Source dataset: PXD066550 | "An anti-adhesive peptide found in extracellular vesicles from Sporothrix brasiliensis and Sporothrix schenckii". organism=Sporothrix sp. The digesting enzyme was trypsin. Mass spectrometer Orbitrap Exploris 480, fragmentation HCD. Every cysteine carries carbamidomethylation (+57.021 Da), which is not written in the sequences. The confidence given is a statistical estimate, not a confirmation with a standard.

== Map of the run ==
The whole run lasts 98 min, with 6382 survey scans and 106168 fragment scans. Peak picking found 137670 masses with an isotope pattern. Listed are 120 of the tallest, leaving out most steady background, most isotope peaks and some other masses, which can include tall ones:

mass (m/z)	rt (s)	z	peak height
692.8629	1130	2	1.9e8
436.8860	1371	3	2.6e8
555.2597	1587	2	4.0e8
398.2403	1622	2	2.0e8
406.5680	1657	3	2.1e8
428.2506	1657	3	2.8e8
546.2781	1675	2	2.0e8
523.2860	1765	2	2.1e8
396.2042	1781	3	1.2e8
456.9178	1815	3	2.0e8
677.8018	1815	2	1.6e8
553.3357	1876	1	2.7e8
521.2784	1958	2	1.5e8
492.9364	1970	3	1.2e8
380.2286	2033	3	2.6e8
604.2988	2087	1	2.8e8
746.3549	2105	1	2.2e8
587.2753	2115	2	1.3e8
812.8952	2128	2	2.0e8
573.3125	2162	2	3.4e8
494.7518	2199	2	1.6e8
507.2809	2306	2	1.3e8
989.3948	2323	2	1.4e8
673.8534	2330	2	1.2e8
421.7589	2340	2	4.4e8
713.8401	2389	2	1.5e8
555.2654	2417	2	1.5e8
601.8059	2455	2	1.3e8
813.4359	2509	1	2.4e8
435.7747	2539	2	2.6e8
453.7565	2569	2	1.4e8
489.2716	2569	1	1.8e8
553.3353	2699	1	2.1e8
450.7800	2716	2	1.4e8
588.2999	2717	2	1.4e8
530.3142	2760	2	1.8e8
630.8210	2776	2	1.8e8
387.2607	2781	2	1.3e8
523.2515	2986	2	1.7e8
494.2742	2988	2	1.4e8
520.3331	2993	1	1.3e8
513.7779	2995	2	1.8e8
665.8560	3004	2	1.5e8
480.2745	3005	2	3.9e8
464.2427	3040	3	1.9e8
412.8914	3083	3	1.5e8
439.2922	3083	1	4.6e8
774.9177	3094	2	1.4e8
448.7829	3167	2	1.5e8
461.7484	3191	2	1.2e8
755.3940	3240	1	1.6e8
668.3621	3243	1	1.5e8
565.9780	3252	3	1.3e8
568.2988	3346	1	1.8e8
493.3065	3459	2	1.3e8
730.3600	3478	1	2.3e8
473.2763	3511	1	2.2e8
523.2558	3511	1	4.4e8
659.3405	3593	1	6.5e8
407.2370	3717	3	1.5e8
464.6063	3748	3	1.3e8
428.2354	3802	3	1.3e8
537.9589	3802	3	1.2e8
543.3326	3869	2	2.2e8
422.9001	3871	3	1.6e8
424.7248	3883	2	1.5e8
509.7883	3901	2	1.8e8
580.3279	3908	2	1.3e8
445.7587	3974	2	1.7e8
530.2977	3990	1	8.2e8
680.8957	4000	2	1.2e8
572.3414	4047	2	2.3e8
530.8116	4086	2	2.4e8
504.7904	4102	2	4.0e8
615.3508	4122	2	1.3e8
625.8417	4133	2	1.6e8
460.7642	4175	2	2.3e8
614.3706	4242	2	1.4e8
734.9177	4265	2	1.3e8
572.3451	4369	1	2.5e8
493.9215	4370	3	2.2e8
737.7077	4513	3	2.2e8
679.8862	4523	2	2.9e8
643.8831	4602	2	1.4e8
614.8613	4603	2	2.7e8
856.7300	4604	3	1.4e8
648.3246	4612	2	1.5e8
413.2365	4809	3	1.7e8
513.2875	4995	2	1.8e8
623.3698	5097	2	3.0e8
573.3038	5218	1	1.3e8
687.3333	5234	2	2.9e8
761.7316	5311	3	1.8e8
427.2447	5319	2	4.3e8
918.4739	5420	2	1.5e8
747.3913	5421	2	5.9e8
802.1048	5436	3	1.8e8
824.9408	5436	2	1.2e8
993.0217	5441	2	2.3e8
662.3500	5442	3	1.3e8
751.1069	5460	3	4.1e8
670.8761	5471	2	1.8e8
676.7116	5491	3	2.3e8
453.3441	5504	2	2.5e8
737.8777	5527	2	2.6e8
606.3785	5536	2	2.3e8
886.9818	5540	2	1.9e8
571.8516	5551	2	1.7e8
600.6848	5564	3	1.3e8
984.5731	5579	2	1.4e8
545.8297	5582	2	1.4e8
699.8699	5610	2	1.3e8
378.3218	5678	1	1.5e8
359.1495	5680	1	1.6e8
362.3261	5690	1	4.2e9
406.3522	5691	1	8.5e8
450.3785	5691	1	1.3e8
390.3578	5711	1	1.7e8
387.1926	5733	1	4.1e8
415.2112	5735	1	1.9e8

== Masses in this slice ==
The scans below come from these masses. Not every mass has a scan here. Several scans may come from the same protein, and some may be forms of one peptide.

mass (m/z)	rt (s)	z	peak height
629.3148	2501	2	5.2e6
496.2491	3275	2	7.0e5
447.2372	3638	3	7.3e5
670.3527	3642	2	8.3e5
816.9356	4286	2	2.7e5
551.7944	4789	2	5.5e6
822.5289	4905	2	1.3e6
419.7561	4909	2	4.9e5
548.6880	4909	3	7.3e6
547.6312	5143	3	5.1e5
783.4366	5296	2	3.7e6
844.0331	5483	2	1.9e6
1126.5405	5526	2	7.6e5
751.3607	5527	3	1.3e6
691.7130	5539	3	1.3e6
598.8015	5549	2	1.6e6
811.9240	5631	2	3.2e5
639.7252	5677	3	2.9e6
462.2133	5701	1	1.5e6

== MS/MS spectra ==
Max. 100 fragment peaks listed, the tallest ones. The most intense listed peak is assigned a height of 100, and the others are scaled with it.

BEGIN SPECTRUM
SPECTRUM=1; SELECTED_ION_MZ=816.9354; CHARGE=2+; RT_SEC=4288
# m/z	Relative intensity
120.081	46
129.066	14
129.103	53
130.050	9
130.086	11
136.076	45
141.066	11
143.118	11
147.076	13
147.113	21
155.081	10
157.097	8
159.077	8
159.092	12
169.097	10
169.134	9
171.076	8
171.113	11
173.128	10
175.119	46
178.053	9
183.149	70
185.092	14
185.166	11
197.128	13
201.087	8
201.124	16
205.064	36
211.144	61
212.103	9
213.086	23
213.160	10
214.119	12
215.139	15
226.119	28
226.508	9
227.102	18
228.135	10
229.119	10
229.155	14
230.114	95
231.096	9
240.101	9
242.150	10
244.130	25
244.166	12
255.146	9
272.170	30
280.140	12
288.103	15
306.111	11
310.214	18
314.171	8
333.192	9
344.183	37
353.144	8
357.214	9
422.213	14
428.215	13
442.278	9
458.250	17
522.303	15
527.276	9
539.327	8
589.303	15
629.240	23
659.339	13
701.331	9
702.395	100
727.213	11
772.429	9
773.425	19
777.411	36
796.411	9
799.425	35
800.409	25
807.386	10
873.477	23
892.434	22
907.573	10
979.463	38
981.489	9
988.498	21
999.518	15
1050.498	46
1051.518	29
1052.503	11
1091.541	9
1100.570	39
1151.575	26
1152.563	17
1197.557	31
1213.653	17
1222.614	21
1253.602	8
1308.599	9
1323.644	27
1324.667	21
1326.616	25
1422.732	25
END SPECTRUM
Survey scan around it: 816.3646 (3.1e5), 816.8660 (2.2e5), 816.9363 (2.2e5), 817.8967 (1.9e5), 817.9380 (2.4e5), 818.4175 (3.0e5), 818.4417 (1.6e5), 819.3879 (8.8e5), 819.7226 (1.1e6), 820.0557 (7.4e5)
Annotated peaks: imm. Y (136.076), y(1) (175.119), a(2) (183.149), b(2) (211.144), b(3) (310.214), internal LGQE (428.215), y(6) (659.339), y(7) (772.429), y(8) (873.477), y(9) (988.498), y(10) (1151.575), y(11) (1222.614), y(12) (1323.644), y(13) (1422.732)
ID: PIVTAYDTLGQEGLR (0.99)

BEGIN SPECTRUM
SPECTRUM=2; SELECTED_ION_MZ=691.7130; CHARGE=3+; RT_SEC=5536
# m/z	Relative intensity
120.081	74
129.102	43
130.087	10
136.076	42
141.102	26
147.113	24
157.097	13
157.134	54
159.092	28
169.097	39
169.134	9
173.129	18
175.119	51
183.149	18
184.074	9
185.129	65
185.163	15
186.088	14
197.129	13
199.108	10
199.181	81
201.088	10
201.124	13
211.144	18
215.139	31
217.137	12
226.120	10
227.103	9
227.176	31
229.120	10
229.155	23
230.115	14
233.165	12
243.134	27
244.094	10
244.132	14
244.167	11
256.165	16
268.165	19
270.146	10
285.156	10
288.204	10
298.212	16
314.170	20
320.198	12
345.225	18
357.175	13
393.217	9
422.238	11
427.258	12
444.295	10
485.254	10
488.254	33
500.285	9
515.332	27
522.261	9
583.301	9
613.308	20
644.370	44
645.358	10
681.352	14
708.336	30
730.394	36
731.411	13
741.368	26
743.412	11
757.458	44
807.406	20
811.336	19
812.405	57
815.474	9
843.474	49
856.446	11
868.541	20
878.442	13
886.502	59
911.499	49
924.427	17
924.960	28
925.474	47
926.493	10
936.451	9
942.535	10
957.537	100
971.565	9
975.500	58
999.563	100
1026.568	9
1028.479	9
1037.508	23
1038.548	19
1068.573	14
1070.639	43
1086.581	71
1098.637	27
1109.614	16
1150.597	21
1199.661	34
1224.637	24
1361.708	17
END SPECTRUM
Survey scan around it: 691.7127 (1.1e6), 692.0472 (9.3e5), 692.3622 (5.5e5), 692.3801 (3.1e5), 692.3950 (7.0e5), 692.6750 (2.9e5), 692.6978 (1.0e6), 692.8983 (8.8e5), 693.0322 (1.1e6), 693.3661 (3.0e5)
Annotated peaks: imm. F (120.081), y(1)-18 (129.102), y(1)-17 (130.087), y(1) (147.113), imm. W (159.092), y(2)-17 (229.155), internal VGV (256.165), internal VPA (268.165), y(3) (393.217), b(7)^2+ (422.238), y(8)^2+ (488.254), b(9)^2+ (500.285), y(4) (522.261), y(5) (708.336), b(6) (730.394), y(6)-64 (743.412), y(6) (807.406), a(7) (815.474), b(7) (843.474), y(7) (878.442), y(8)-64 (911.499), b(8) (942.535), a(9) (971.565), y(8) (975.500), b(9) (999.563), a(10) (1070.639), b(10) (1098.637)
ID: EFRPSILVGVPAVWEM[Oxidation]VK (0.98)

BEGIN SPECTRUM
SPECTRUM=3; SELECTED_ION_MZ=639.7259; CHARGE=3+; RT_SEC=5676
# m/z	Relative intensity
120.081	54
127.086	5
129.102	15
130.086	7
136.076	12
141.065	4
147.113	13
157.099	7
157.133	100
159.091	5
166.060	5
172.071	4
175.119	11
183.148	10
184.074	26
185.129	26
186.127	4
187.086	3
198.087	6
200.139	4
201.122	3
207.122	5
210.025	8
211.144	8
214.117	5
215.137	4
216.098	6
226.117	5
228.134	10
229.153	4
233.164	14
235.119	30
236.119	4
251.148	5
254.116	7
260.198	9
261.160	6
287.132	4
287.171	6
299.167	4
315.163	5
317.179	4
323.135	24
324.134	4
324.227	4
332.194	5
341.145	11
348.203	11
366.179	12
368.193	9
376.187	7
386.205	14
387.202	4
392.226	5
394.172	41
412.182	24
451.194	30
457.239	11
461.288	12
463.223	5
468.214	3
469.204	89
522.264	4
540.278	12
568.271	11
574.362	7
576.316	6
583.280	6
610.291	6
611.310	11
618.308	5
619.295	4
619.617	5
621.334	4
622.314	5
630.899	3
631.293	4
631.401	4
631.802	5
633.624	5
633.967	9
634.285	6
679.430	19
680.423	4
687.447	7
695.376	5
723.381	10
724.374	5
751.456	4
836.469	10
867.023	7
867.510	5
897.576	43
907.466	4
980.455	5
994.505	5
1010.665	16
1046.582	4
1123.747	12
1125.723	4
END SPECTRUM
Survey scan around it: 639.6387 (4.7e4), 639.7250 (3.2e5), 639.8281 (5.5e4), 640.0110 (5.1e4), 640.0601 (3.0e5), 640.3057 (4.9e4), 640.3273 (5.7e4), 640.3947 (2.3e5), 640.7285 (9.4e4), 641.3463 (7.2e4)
Annotated peaks: imm. F (120.081), y(1)-18 (129.102), y(1)-17 (130.086), y(1) (147.113), a(2) (157.133), b(2) (185.129), y(2) (260.198), internal LLP (324.227), b(3) (332.194), internal PHL (348.203), internal FLD (376.187), internal PHLL (461.288), y(5) (574.362), y(11)^2+ (630.899), y(11)^2+ iso1 (631.401), y(12)^2+ (679.430), y(6) (687.447), y(15)^2+ (867.023), y(8) (897.576), y(9) (1010.665), y(10) (1123.747)
ID: AIFLDPHLLPILTNVLK (0.99)

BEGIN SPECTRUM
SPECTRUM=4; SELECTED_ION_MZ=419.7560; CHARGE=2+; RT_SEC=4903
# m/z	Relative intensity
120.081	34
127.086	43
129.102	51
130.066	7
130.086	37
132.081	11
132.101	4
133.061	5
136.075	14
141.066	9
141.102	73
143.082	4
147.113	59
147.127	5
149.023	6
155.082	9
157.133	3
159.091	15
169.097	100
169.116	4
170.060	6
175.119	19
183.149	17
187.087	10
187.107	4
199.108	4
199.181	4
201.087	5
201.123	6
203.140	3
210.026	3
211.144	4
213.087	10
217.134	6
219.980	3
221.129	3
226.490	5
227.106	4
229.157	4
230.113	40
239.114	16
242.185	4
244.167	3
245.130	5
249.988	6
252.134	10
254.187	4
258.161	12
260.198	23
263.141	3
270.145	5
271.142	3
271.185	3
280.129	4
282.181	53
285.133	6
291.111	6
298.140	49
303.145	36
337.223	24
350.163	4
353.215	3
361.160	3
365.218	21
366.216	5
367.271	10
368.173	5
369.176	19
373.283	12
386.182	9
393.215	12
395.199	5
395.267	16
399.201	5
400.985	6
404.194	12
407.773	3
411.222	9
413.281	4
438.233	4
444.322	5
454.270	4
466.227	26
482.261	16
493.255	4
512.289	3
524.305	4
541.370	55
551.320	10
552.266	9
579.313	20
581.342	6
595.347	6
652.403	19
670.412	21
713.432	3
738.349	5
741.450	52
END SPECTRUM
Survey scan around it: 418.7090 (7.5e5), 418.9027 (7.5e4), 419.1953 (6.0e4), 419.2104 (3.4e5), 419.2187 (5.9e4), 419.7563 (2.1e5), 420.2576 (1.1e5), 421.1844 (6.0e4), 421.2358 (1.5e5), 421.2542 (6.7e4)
Annotated peaks: y(1)-18 (129.102), y(1)-17 (130.086), a(2) (141.102), y(1) (147.113), b(2) (169.097), internal AE (201.087), y(2)-18 (242.185), y(2) (260.198), a(3) (270.145), y(5)^2+ (271.185), b(3)-18 (280.129), internal PAL (282.181), b(3) (298.140), internal AEPA (369.176), y(3) (373.283), b(4) (395.199), internal PALL (395.267), internal EPAL (411.222), a(5) (438.233), y(4) (444.322), b(5) (466.227), y(5) (541.370), a(6) (551.320), b(6) (579.313), y(6)-18 (652.403), y(6) (670.412), y(7) (741.450)
ID: PAEPALLK (0.99)

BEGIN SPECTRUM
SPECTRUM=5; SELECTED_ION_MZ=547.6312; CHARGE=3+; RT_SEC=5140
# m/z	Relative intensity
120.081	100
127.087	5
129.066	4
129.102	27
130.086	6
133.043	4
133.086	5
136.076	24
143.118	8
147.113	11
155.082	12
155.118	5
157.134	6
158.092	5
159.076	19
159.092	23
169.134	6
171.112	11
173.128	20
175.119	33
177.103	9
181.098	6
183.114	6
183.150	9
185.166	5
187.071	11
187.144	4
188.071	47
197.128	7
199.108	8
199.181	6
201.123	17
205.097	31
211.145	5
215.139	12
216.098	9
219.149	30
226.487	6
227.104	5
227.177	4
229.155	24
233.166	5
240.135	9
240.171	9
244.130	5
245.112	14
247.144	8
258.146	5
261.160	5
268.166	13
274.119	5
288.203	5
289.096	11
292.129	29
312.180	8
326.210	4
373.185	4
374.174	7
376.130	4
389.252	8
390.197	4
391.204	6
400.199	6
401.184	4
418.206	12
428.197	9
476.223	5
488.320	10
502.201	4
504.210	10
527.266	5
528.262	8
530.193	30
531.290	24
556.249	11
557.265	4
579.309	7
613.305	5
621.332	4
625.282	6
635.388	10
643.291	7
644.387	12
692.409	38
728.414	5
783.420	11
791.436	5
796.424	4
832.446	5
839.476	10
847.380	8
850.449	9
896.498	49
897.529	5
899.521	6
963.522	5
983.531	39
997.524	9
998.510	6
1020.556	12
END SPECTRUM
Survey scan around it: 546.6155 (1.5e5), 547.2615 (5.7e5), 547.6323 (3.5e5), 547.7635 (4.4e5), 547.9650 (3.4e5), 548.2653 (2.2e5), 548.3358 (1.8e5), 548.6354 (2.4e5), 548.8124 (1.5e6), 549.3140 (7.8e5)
Annotated peaks: imm. F (120.081), y(1)-17 (158.092), a(2) (159.076), y(1) (175.119), b(2) (187.071), y(3)-18 (400.199), y(3)-17 (401.184), y(3) (418.206), y(4) (531.290), y(10)^2+ (579.309), b(6) (621.332), y(6) (791.436), b(9)-18 (832.446), b(9) (850.449), y(8) (963.522), b(10) (997.524), y(9) (1020.556)
ID: DALLAHGTAFLLQDR (0.99)

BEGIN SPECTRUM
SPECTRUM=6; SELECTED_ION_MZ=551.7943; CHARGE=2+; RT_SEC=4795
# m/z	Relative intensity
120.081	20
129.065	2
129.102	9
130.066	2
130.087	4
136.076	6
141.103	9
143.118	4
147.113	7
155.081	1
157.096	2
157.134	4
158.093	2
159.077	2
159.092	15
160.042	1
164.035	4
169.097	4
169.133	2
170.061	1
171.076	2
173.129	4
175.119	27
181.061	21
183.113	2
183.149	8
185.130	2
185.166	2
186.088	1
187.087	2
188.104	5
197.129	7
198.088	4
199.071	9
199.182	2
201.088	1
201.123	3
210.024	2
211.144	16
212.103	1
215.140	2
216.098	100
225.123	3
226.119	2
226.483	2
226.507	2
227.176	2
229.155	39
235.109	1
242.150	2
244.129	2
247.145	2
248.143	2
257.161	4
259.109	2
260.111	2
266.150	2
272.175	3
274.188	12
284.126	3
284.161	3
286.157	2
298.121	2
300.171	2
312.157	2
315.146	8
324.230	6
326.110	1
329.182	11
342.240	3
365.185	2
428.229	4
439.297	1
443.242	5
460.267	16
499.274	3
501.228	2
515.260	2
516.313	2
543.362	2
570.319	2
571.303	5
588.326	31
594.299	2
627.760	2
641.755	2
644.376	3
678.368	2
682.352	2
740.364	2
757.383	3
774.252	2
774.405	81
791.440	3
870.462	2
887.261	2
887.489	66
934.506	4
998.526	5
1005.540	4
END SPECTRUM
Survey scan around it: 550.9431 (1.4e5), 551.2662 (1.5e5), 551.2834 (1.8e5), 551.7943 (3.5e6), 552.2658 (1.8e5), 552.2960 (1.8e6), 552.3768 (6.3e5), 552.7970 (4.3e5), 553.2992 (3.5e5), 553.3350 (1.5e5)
Annotated peaks: y(1)-17 (158.093), imm. W (159.092), y(1) (175.119), a(2) (188.104), b(2)-18 (198.088), b(2)-17 (199.071), b(2) (216.098), internal QI (242.150), y(2)-17 (257.161), internal IW-28 (272.175), y(2) (274.188), y(4)-17^2+ (286.157), internal IW (300.171), b(3)-17 (312.157), internal WQ (315.146), b(3) (329.182), internal QIW (428.229), y(3)-17 (443.242), y(3) (460.267), internal WQW (501.228), b(4) (515.260), y(4)-18 (570.319), y(4)-17 (571.303), y(4) (588.326), y(5)-17 (757.383), y(5) (774.405), y(6)-17 (870.462), y(6) (887.489), y(7)-17 (998.526)
ID: SQIWQWVR (0.99)

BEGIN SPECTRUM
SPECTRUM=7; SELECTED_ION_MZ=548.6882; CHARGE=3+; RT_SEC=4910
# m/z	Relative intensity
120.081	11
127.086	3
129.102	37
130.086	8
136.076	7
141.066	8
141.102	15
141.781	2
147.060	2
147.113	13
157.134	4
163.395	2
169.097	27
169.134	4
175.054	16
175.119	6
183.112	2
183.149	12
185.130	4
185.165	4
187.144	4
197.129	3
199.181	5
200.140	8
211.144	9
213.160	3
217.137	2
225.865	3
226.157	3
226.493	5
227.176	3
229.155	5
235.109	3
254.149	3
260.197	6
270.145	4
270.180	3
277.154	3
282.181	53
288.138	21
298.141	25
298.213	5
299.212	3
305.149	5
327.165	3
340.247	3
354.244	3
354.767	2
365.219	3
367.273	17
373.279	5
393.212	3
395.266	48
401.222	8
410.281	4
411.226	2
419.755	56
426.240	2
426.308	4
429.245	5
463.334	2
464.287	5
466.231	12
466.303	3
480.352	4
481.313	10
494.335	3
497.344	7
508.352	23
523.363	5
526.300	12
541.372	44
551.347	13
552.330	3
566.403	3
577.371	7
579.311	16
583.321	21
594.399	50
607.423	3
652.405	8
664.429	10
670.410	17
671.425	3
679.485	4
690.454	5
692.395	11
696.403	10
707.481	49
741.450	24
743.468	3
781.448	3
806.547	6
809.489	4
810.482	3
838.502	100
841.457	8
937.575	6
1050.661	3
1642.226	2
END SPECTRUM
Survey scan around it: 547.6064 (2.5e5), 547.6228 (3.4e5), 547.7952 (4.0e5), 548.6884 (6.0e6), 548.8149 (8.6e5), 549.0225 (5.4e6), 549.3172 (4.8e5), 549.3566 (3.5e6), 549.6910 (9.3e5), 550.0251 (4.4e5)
Against scan 4, the neutral mass is about 805.55 Da heavier. The two peak together, so the shorter may have broken off the longer in the ion source. Recurring here: that scan's y(1), y(2), y(3), y(5), y(6) and y(7).
Annotated peaks: y(1)-18 (129.102), y(1)-17 (130.086), internal PA-28 (141.102), y(1) (147.113), internal IA-28 (157.134), internal PA (169.097), b(2)-17 (183.112), internal PI-28 (183.149), internal IA (185.130), internal IV-28 (185.165), y(3)^2+ (187.144), b(4)-17^2+ (197.129), internal II-28 (199.181), b(2) (200.140), internal PI (211.144), internal IV (213.160), internal KP (226.157), internal II (227.176), y(2) (260.197), internal PIA (282.181), internal PAE (298.141), internal IAI (298.213), b(7)^2+ (354.244), y(3) (373.279), b(8)-17^2+ (395.266), b(4) (410.281), internal EPAL (411.226), y(8)^2+ (419.755), y(4)-18 (426.308), b(5)-17 (464.287), internal PAEPA (466.231), b(5) (481.313), internal PIAII (508.352), y(5) (541.372), a(6) (566.403), b(6)-17 (577.371), internal PAEPAL (579.311), b(6) (594.399), y(6)-18 (652.405), y(6) (670.410), a(7) (679.485), b(7)-17 (690.454), b(7) (707.481), y(7) (741.450), b(8) (806.547), y(8) (838.502), y(9) (937.575), y(10) (1050.661)
ID: AKPIAIIVPAEPALLK (0.99)

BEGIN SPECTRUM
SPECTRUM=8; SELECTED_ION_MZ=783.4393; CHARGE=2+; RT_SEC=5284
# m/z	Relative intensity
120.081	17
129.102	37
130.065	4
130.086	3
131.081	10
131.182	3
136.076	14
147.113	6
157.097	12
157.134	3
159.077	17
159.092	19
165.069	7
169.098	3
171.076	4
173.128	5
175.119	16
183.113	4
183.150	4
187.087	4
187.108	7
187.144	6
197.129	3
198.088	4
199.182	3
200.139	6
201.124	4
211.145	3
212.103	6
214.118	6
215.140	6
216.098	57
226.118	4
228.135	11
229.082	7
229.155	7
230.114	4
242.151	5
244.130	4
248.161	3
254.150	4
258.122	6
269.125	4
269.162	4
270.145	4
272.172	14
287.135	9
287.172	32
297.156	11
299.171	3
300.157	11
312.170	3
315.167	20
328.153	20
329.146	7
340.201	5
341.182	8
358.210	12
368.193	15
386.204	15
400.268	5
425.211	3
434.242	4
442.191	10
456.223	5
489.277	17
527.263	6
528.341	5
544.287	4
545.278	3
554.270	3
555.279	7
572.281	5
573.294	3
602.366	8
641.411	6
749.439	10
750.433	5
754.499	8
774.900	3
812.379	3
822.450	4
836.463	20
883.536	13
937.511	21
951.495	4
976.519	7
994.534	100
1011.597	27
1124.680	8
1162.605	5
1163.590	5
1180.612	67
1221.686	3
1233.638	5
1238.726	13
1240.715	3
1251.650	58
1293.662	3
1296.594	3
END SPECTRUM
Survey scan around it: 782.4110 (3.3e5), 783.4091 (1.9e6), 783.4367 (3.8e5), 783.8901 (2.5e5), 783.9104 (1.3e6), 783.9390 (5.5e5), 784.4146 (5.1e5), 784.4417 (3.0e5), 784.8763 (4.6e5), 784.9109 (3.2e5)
Annotated peaks: y(1) (175.119), b(2) (229.082), y(2) (272.172), a(3) (300.157), b(3) (328.153), y(3) (400.268), b(4) (442.191), b(5) (555.279), y(5) (641.411), y(6) (754.499), b(7) (812.379), y(7) (883.536), y(8) (1011.597), y(9) (1124.680), y(10)-17 (1221.686), y(10) (1238.726)
ID: [Acetyl]-ADVNIQELLQKPR (0.99)

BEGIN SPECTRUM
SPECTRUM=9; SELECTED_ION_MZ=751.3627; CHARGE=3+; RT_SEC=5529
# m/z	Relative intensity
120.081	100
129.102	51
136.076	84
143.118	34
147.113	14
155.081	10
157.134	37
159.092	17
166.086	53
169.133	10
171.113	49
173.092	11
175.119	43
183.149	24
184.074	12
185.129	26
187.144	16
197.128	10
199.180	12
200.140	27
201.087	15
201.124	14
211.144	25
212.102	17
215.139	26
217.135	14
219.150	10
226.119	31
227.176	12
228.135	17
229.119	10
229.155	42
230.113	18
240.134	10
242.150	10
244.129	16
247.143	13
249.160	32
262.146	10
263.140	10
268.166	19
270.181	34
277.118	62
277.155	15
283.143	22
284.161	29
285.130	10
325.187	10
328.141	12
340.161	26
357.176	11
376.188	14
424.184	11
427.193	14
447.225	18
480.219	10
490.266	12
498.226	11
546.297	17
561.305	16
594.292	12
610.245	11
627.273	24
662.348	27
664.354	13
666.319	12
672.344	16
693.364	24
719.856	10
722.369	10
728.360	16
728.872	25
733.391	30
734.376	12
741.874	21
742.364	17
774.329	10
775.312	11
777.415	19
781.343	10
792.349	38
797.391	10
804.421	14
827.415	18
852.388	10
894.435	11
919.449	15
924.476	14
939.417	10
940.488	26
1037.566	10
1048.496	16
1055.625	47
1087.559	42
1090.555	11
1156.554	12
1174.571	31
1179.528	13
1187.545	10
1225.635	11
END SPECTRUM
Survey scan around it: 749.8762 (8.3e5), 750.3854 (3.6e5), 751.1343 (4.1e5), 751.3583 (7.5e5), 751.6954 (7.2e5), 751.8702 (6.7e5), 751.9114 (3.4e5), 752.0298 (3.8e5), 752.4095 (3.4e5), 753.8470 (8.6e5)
Annotated peaks: a(2) (129.102), imm. Y (136.076), y(1) (175.119), y(4) (490.266), y(5) (561.305), y(6) (662.348), y(7) (733.391), b(8) (797.391), y(8) (804.421), y(9) (919.449), y(10) (1048.496), y(11) (1179.528), b(11)-17 (1187.545)
ID: GVGCVPINYLMEDAATAEVSR (0.99)

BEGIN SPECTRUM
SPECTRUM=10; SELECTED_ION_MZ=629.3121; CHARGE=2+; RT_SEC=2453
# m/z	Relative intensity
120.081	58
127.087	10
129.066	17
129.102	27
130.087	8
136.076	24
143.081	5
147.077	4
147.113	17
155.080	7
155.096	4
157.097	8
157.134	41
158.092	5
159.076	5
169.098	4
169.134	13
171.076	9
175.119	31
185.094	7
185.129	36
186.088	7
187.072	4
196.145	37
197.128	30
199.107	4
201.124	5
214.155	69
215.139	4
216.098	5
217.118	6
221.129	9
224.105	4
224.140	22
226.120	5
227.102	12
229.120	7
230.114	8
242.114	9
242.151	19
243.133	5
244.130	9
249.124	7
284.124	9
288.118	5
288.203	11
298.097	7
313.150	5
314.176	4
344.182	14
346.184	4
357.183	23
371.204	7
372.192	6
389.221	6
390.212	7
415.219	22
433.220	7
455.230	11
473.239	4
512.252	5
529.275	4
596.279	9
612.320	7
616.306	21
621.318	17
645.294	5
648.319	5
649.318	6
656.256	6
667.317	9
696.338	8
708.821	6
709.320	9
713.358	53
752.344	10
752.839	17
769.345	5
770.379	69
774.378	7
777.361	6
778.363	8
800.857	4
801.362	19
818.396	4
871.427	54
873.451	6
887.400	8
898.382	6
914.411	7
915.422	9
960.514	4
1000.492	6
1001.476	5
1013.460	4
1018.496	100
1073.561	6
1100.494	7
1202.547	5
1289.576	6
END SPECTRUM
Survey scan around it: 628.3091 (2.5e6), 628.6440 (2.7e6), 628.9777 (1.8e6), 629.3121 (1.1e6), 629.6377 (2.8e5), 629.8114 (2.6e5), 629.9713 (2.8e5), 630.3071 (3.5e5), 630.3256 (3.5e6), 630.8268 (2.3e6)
Annotated peaks: y(1)-18 (129.102), y(1)-17 (130.087), y(1) (147.113), b(2) (298.097), b(5) (656.256), b(6) (769.345), b(7) (898.382), y(8) (960.514)
ID: HCNMILENVK (0.90)

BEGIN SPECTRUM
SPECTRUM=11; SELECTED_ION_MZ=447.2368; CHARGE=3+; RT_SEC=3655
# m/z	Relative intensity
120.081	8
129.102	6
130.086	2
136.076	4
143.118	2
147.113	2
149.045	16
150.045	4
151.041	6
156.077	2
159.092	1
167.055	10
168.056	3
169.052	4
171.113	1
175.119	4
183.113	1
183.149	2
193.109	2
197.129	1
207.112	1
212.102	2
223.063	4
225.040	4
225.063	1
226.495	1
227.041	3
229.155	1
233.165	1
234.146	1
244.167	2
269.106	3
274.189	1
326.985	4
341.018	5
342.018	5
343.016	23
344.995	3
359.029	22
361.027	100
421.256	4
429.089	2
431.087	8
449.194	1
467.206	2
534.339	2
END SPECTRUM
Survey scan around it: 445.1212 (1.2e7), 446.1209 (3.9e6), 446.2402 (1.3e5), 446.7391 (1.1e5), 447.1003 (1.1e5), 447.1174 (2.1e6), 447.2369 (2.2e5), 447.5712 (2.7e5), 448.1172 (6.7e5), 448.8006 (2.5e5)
Annotated peaks: imm. F (120.081), y(1) (175.119), b(2) (269.106), y(2) (274.189), y(3) (421.256), b(4)-18 (449.194), b(4) (467.206), y(4) (534.339)
ID: HMPTPNQLFVR (0.90)

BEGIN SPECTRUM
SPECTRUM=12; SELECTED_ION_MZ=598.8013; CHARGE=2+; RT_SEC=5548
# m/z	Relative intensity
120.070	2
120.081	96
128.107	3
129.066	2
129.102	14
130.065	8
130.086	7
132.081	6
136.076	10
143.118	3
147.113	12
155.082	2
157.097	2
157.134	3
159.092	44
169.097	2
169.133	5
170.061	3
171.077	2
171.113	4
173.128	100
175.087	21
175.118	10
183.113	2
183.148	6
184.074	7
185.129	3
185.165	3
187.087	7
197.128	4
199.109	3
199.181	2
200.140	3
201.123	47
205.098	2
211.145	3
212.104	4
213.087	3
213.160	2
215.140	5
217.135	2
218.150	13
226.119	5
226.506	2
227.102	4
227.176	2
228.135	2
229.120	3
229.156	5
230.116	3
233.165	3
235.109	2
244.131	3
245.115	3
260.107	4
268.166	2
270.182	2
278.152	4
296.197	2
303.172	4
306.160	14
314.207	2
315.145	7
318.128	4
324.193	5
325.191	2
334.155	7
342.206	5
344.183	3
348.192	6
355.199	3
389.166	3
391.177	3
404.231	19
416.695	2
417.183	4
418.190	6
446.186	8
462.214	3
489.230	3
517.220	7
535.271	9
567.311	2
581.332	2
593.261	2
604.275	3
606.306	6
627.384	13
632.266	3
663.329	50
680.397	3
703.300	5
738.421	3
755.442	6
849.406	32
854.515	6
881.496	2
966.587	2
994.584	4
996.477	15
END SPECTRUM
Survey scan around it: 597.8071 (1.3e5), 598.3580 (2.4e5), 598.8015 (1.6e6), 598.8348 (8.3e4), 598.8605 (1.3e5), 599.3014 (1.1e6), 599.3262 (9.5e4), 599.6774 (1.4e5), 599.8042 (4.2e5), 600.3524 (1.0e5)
Annotated peaks: imm. F (120.081), internal GA (129.066), y(1)-18 (129.102), y(1)-17 (130.086), y(1) (147.113), imm. W (159.092), a(2) (173.128), b(2)-18 (183.113), y(2)-18 (200.140), b(2) (201.123), y(2) (218.150), internal GAM (260.107), internal FW-28 (306.160), internal WGA (315.145), internal MW (318.128), internal FW (334.155), b(3) (348.192), internal AMW (389.166), internal FWG (391.177), y(3) (404.231), y(7)-17^2+ (416.695), internal WGAM (446.186), internal FWGA (462.214), y(4) (535.271), y(5) (606.306), y(6) (663.329), y(7) (849.406), y(8) (996.477)
ID: SLFWGAMWAK (0.99)

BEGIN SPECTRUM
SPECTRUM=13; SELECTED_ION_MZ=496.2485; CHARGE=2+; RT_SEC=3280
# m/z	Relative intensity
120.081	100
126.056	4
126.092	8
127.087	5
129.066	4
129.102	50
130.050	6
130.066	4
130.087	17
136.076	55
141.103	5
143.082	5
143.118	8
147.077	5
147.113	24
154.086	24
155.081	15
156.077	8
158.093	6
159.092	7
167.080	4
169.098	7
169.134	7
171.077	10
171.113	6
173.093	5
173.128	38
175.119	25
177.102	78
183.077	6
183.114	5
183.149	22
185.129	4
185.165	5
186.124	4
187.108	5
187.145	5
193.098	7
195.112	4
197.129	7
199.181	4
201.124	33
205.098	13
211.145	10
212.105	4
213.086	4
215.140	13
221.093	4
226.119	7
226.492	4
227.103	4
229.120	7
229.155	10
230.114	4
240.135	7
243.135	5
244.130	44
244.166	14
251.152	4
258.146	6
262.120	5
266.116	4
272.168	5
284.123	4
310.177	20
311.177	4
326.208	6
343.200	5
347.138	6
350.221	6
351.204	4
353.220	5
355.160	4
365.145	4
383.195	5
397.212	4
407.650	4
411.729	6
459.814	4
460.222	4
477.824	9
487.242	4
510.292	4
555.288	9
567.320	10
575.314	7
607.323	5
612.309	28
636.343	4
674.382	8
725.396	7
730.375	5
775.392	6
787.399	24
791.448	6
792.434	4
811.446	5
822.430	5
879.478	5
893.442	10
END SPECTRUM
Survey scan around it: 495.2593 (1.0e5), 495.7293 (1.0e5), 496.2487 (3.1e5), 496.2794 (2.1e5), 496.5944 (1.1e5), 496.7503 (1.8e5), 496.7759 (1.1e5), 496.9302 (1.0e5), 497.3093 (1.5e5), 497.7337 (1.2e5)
Annotated peaks: imm. F (120.081), y(1)-18 (129.102), y(1)-17 (130.087), imm. Y (136.076), y(1) (147.113), a(2) (177.102), b(2) (205.098), internal GSI-18 (240.135), internal GSI (258.146), b(3) (262.120), y(2) (310.177), internal GYGS (365.145), prec-18^2+ (487.242), y(4) (510.292), y(5) (567.320), y(6) (730.375), y(7) (787.399)
ID: GFGYGSIYK (0.99)

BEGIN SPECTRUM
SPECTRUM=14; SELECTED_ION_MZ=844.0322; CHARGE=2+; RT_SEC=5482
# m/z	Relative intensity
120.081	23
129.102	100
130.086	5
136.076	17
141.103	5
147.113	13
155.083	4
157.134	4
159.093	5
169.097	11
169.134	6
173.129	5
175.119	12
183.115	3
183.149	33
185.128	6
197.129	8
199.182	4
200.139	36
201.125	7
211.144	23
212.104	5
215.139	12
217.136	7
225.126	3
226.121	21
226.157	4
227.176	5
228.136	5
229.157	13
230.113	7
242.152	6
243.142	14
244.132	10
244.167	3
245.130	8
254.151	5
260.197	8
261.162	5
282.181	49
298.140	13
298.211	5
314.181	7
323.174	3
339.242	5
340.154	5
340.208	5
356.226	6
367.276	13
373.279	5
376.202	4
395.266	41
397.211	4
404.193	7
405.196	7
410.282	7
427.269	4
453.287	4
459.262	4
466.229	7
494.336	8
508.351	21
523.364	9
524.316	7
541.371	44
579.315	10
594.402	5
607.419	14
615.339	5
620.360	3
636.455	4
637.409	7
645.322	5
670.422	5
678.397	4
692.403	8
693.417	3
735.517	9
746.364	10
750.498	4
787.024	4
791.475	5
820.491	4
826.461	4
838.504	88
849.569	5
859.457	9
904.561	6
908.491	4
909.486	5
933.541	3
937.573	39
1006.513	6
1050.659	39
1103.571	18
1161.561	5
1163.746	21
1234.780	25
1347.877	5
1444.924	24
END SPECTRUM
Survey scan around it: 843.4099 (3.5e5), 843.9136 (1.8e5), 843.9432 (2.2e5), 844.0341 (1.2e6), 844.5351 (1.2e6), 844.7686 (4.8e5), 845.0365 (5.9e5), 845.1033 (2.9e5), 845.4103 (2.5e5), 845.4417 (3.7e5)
Compared with scan 7, the neutral mass is about 43.01 Da heavier. Recurring here: that scan's y(1), y(2), y(3), y(5), y(6), y(8), y(9) and y(10). Moved by the same mass: that scan's b(2) to 243.142, b(4) to 453.287, b(5) to 524.316, b(6) to 637.409, b(7) to 750.498.
Annotated peaks: y(1)-18 (129.102), y(1)-17 (130.086), y(1) (147.113), b(2)-17 (226.121), b(2) (243.142), y(2) (260.197), internal PIA (282.181), internal PAE (298.140), internal IAI (298.211), b(3)-17 (323.174), y(3) (373.279), internal PIAI (395.266), internal VPAE (397.211), b(4) (453.287), internal PAEPA (466.229), internal PIAII (508.351), b(5) (524.316), y(5) (541.371), internal PAEPAL (579.315), internal PIAIIV (607.419), b(6) (637.409), y(6) (670.422), b(7) (750.498), y(8)-18 (820.491), y(8) (838.504), b(8) (849.569), y(9) (937.573), y(10) (1050.659), y(11) (1163.746), y(12) (1234.780), y(13) (1347.877), y(14) (1444.924)
ID: AK[Carbamyl]PIAIIVPAEPALLK (0.75) or [Carbamyl]-AKPIAIIVPAEPALLK (0.10)
Too few site-determining ions to place the modification firmly.

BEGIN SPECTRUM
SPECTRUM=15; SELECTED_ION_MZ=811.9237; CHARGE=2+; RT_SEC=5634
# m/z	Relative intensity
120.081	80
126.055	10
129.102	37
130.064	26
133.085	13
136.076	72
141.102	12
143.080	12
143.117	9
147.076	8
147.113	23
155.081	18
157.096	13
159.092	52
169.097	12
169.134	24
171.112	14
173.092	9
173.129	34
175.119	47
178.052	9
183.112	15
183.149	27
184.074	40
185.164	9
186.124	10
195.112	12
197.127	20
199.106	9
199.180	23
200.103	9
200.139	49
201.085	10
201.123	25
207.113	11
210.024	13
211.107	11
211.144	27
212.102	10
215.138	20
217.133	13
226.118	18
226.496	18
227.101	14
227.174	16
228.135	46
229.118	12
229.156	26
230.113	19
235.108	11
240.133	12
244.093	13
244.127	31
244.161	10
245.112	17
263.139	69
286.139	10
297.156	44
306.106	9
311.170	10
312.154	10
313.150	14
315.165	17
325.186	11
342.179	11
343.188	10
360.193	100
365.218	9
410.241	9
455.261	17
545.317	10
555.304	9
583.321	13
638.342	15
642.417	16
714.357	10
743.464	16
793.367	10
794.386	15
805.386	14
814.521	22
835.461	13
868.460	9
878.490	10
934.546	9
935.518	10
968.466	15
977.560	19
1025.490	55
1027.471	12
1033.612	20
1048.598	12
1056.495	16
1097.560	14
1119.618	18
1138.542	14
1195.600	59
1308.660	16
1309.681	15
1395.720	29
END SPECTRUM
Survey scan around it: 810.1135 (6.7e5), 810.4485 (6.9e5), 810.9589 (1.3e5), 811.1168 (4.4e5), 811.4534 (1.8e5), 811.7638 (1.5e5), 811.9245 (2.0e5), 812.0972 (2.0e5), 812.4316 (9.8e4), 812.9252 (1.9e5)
Annotated peaks: imm. Y (136.076), imm. W (159.092), y(1) (175.119), a(2) (200.139), b(2)-17 (211.107), b(2) (228.135), b(3)-18 (297.156), b(3) (315.165), b(4)-18 (410.241), y(4) (545.317), b(7)-17 (638.342), y(7) (968.466), y(8) (1025.490), y(10) (1195.600), y(11) (1308.660), y(12) (1395.720)
ID: NLSIGLGYMEAWIR (0.95)

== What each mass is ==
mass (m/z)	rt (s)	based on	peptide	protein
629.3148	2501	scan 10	HCNMILENVK	SMD2
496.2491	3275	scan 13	GFGYGSIYK	ACR2
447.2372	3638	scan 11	HMPTPNQLFVR	ACU9
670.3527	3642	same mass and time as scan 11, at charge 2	HMPTPNQLFVR	ACU9
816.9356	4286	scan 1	PIVTAYDTLGQEGLR	Long-chain fatty acid-CoA ligase (A0ABP0DRJ8)
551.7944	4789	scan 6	SQIWQWVR	ACU9
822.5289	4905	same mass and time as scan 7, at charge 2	AKPIAIIVPAEPALLK	Long-chain fatty acid-CoA ligase (A0ABP0DRJ8)
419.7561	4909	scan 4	PAEPALLK	Long-chain fatty acid-CoA ligase (A0ABP0DRJ8)
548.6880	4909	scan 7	AKPIAIIVPAEPALLK	Long-chain fatty acid-CoA ligase (A0ABP0DRJ8)
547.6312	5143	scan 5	DALLAHGTAFLLQDR	ACR2
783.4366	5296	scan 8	[Acetyl]-ADVNIQELLQKPR	SMD2
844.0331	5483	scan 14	AK[Carbamyl]PIAIIVPAEPALLK (site uncertain)	Long-chain fatty acid-CoA ligase (A0ABP0DRJ8)
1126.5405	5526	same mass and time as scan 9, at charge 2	GVGCVPINYLMEDAATAEVSR	ACU9
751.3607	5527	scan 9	GVGCVPINYLMEDAATAEVSR	ACU9
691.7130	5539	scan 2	EFRPSILVGVPAVWEM[Oxidation]VK	Long-chain fatty acid-CoA ligase (A0ABP0DRJ8)
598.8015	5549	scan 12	SLFWGAMWAK	Long-chain fatty acid-CoA ligase (A0ABP0DRJ8)
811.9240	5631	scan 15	NLSIGLGYMEAWIR	ACU9
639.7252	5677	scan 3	AIFLDPHLLPILTNVLK	a variant or close relative of Long-chain fatty acid-CoA ligase (A0ABP0DRJ8)
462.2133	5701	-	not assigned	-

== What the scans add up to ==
- Scans 1, 2, 3, 4, 7, 12 and 14: 6 peptides of Long-chain fatty acid-CoA ligase (FAA4_2, A0ABP0DRJ8, Sporothrix epigloea) or of its close relatives.
- Scans 5 and 13: 2 peptides of DNA-directed RNA polymerase subunit beta (ACR2, A0ABP0C9C9, Sporothrix eucalyptigena). These scans cover residues 807-815 and 1099-1113 of its 1272 residues.
- Scans 6, 9, 11 and 15: 4 peptides of Malate synthase (ACU9, A0ABP0DJ06, Sporothrix epigloea). These scans cover residues 386-396 and 424-466 of its 543 residues.
- Scans 8 and 10: 2 peptides of Small nuclear ribonucleoprotein Sm D2 (SMD2, A0ABP0CND3, Sporothrix eucalyptigena). These scans cover residues 2-14 and 68-77 of its 116 residues.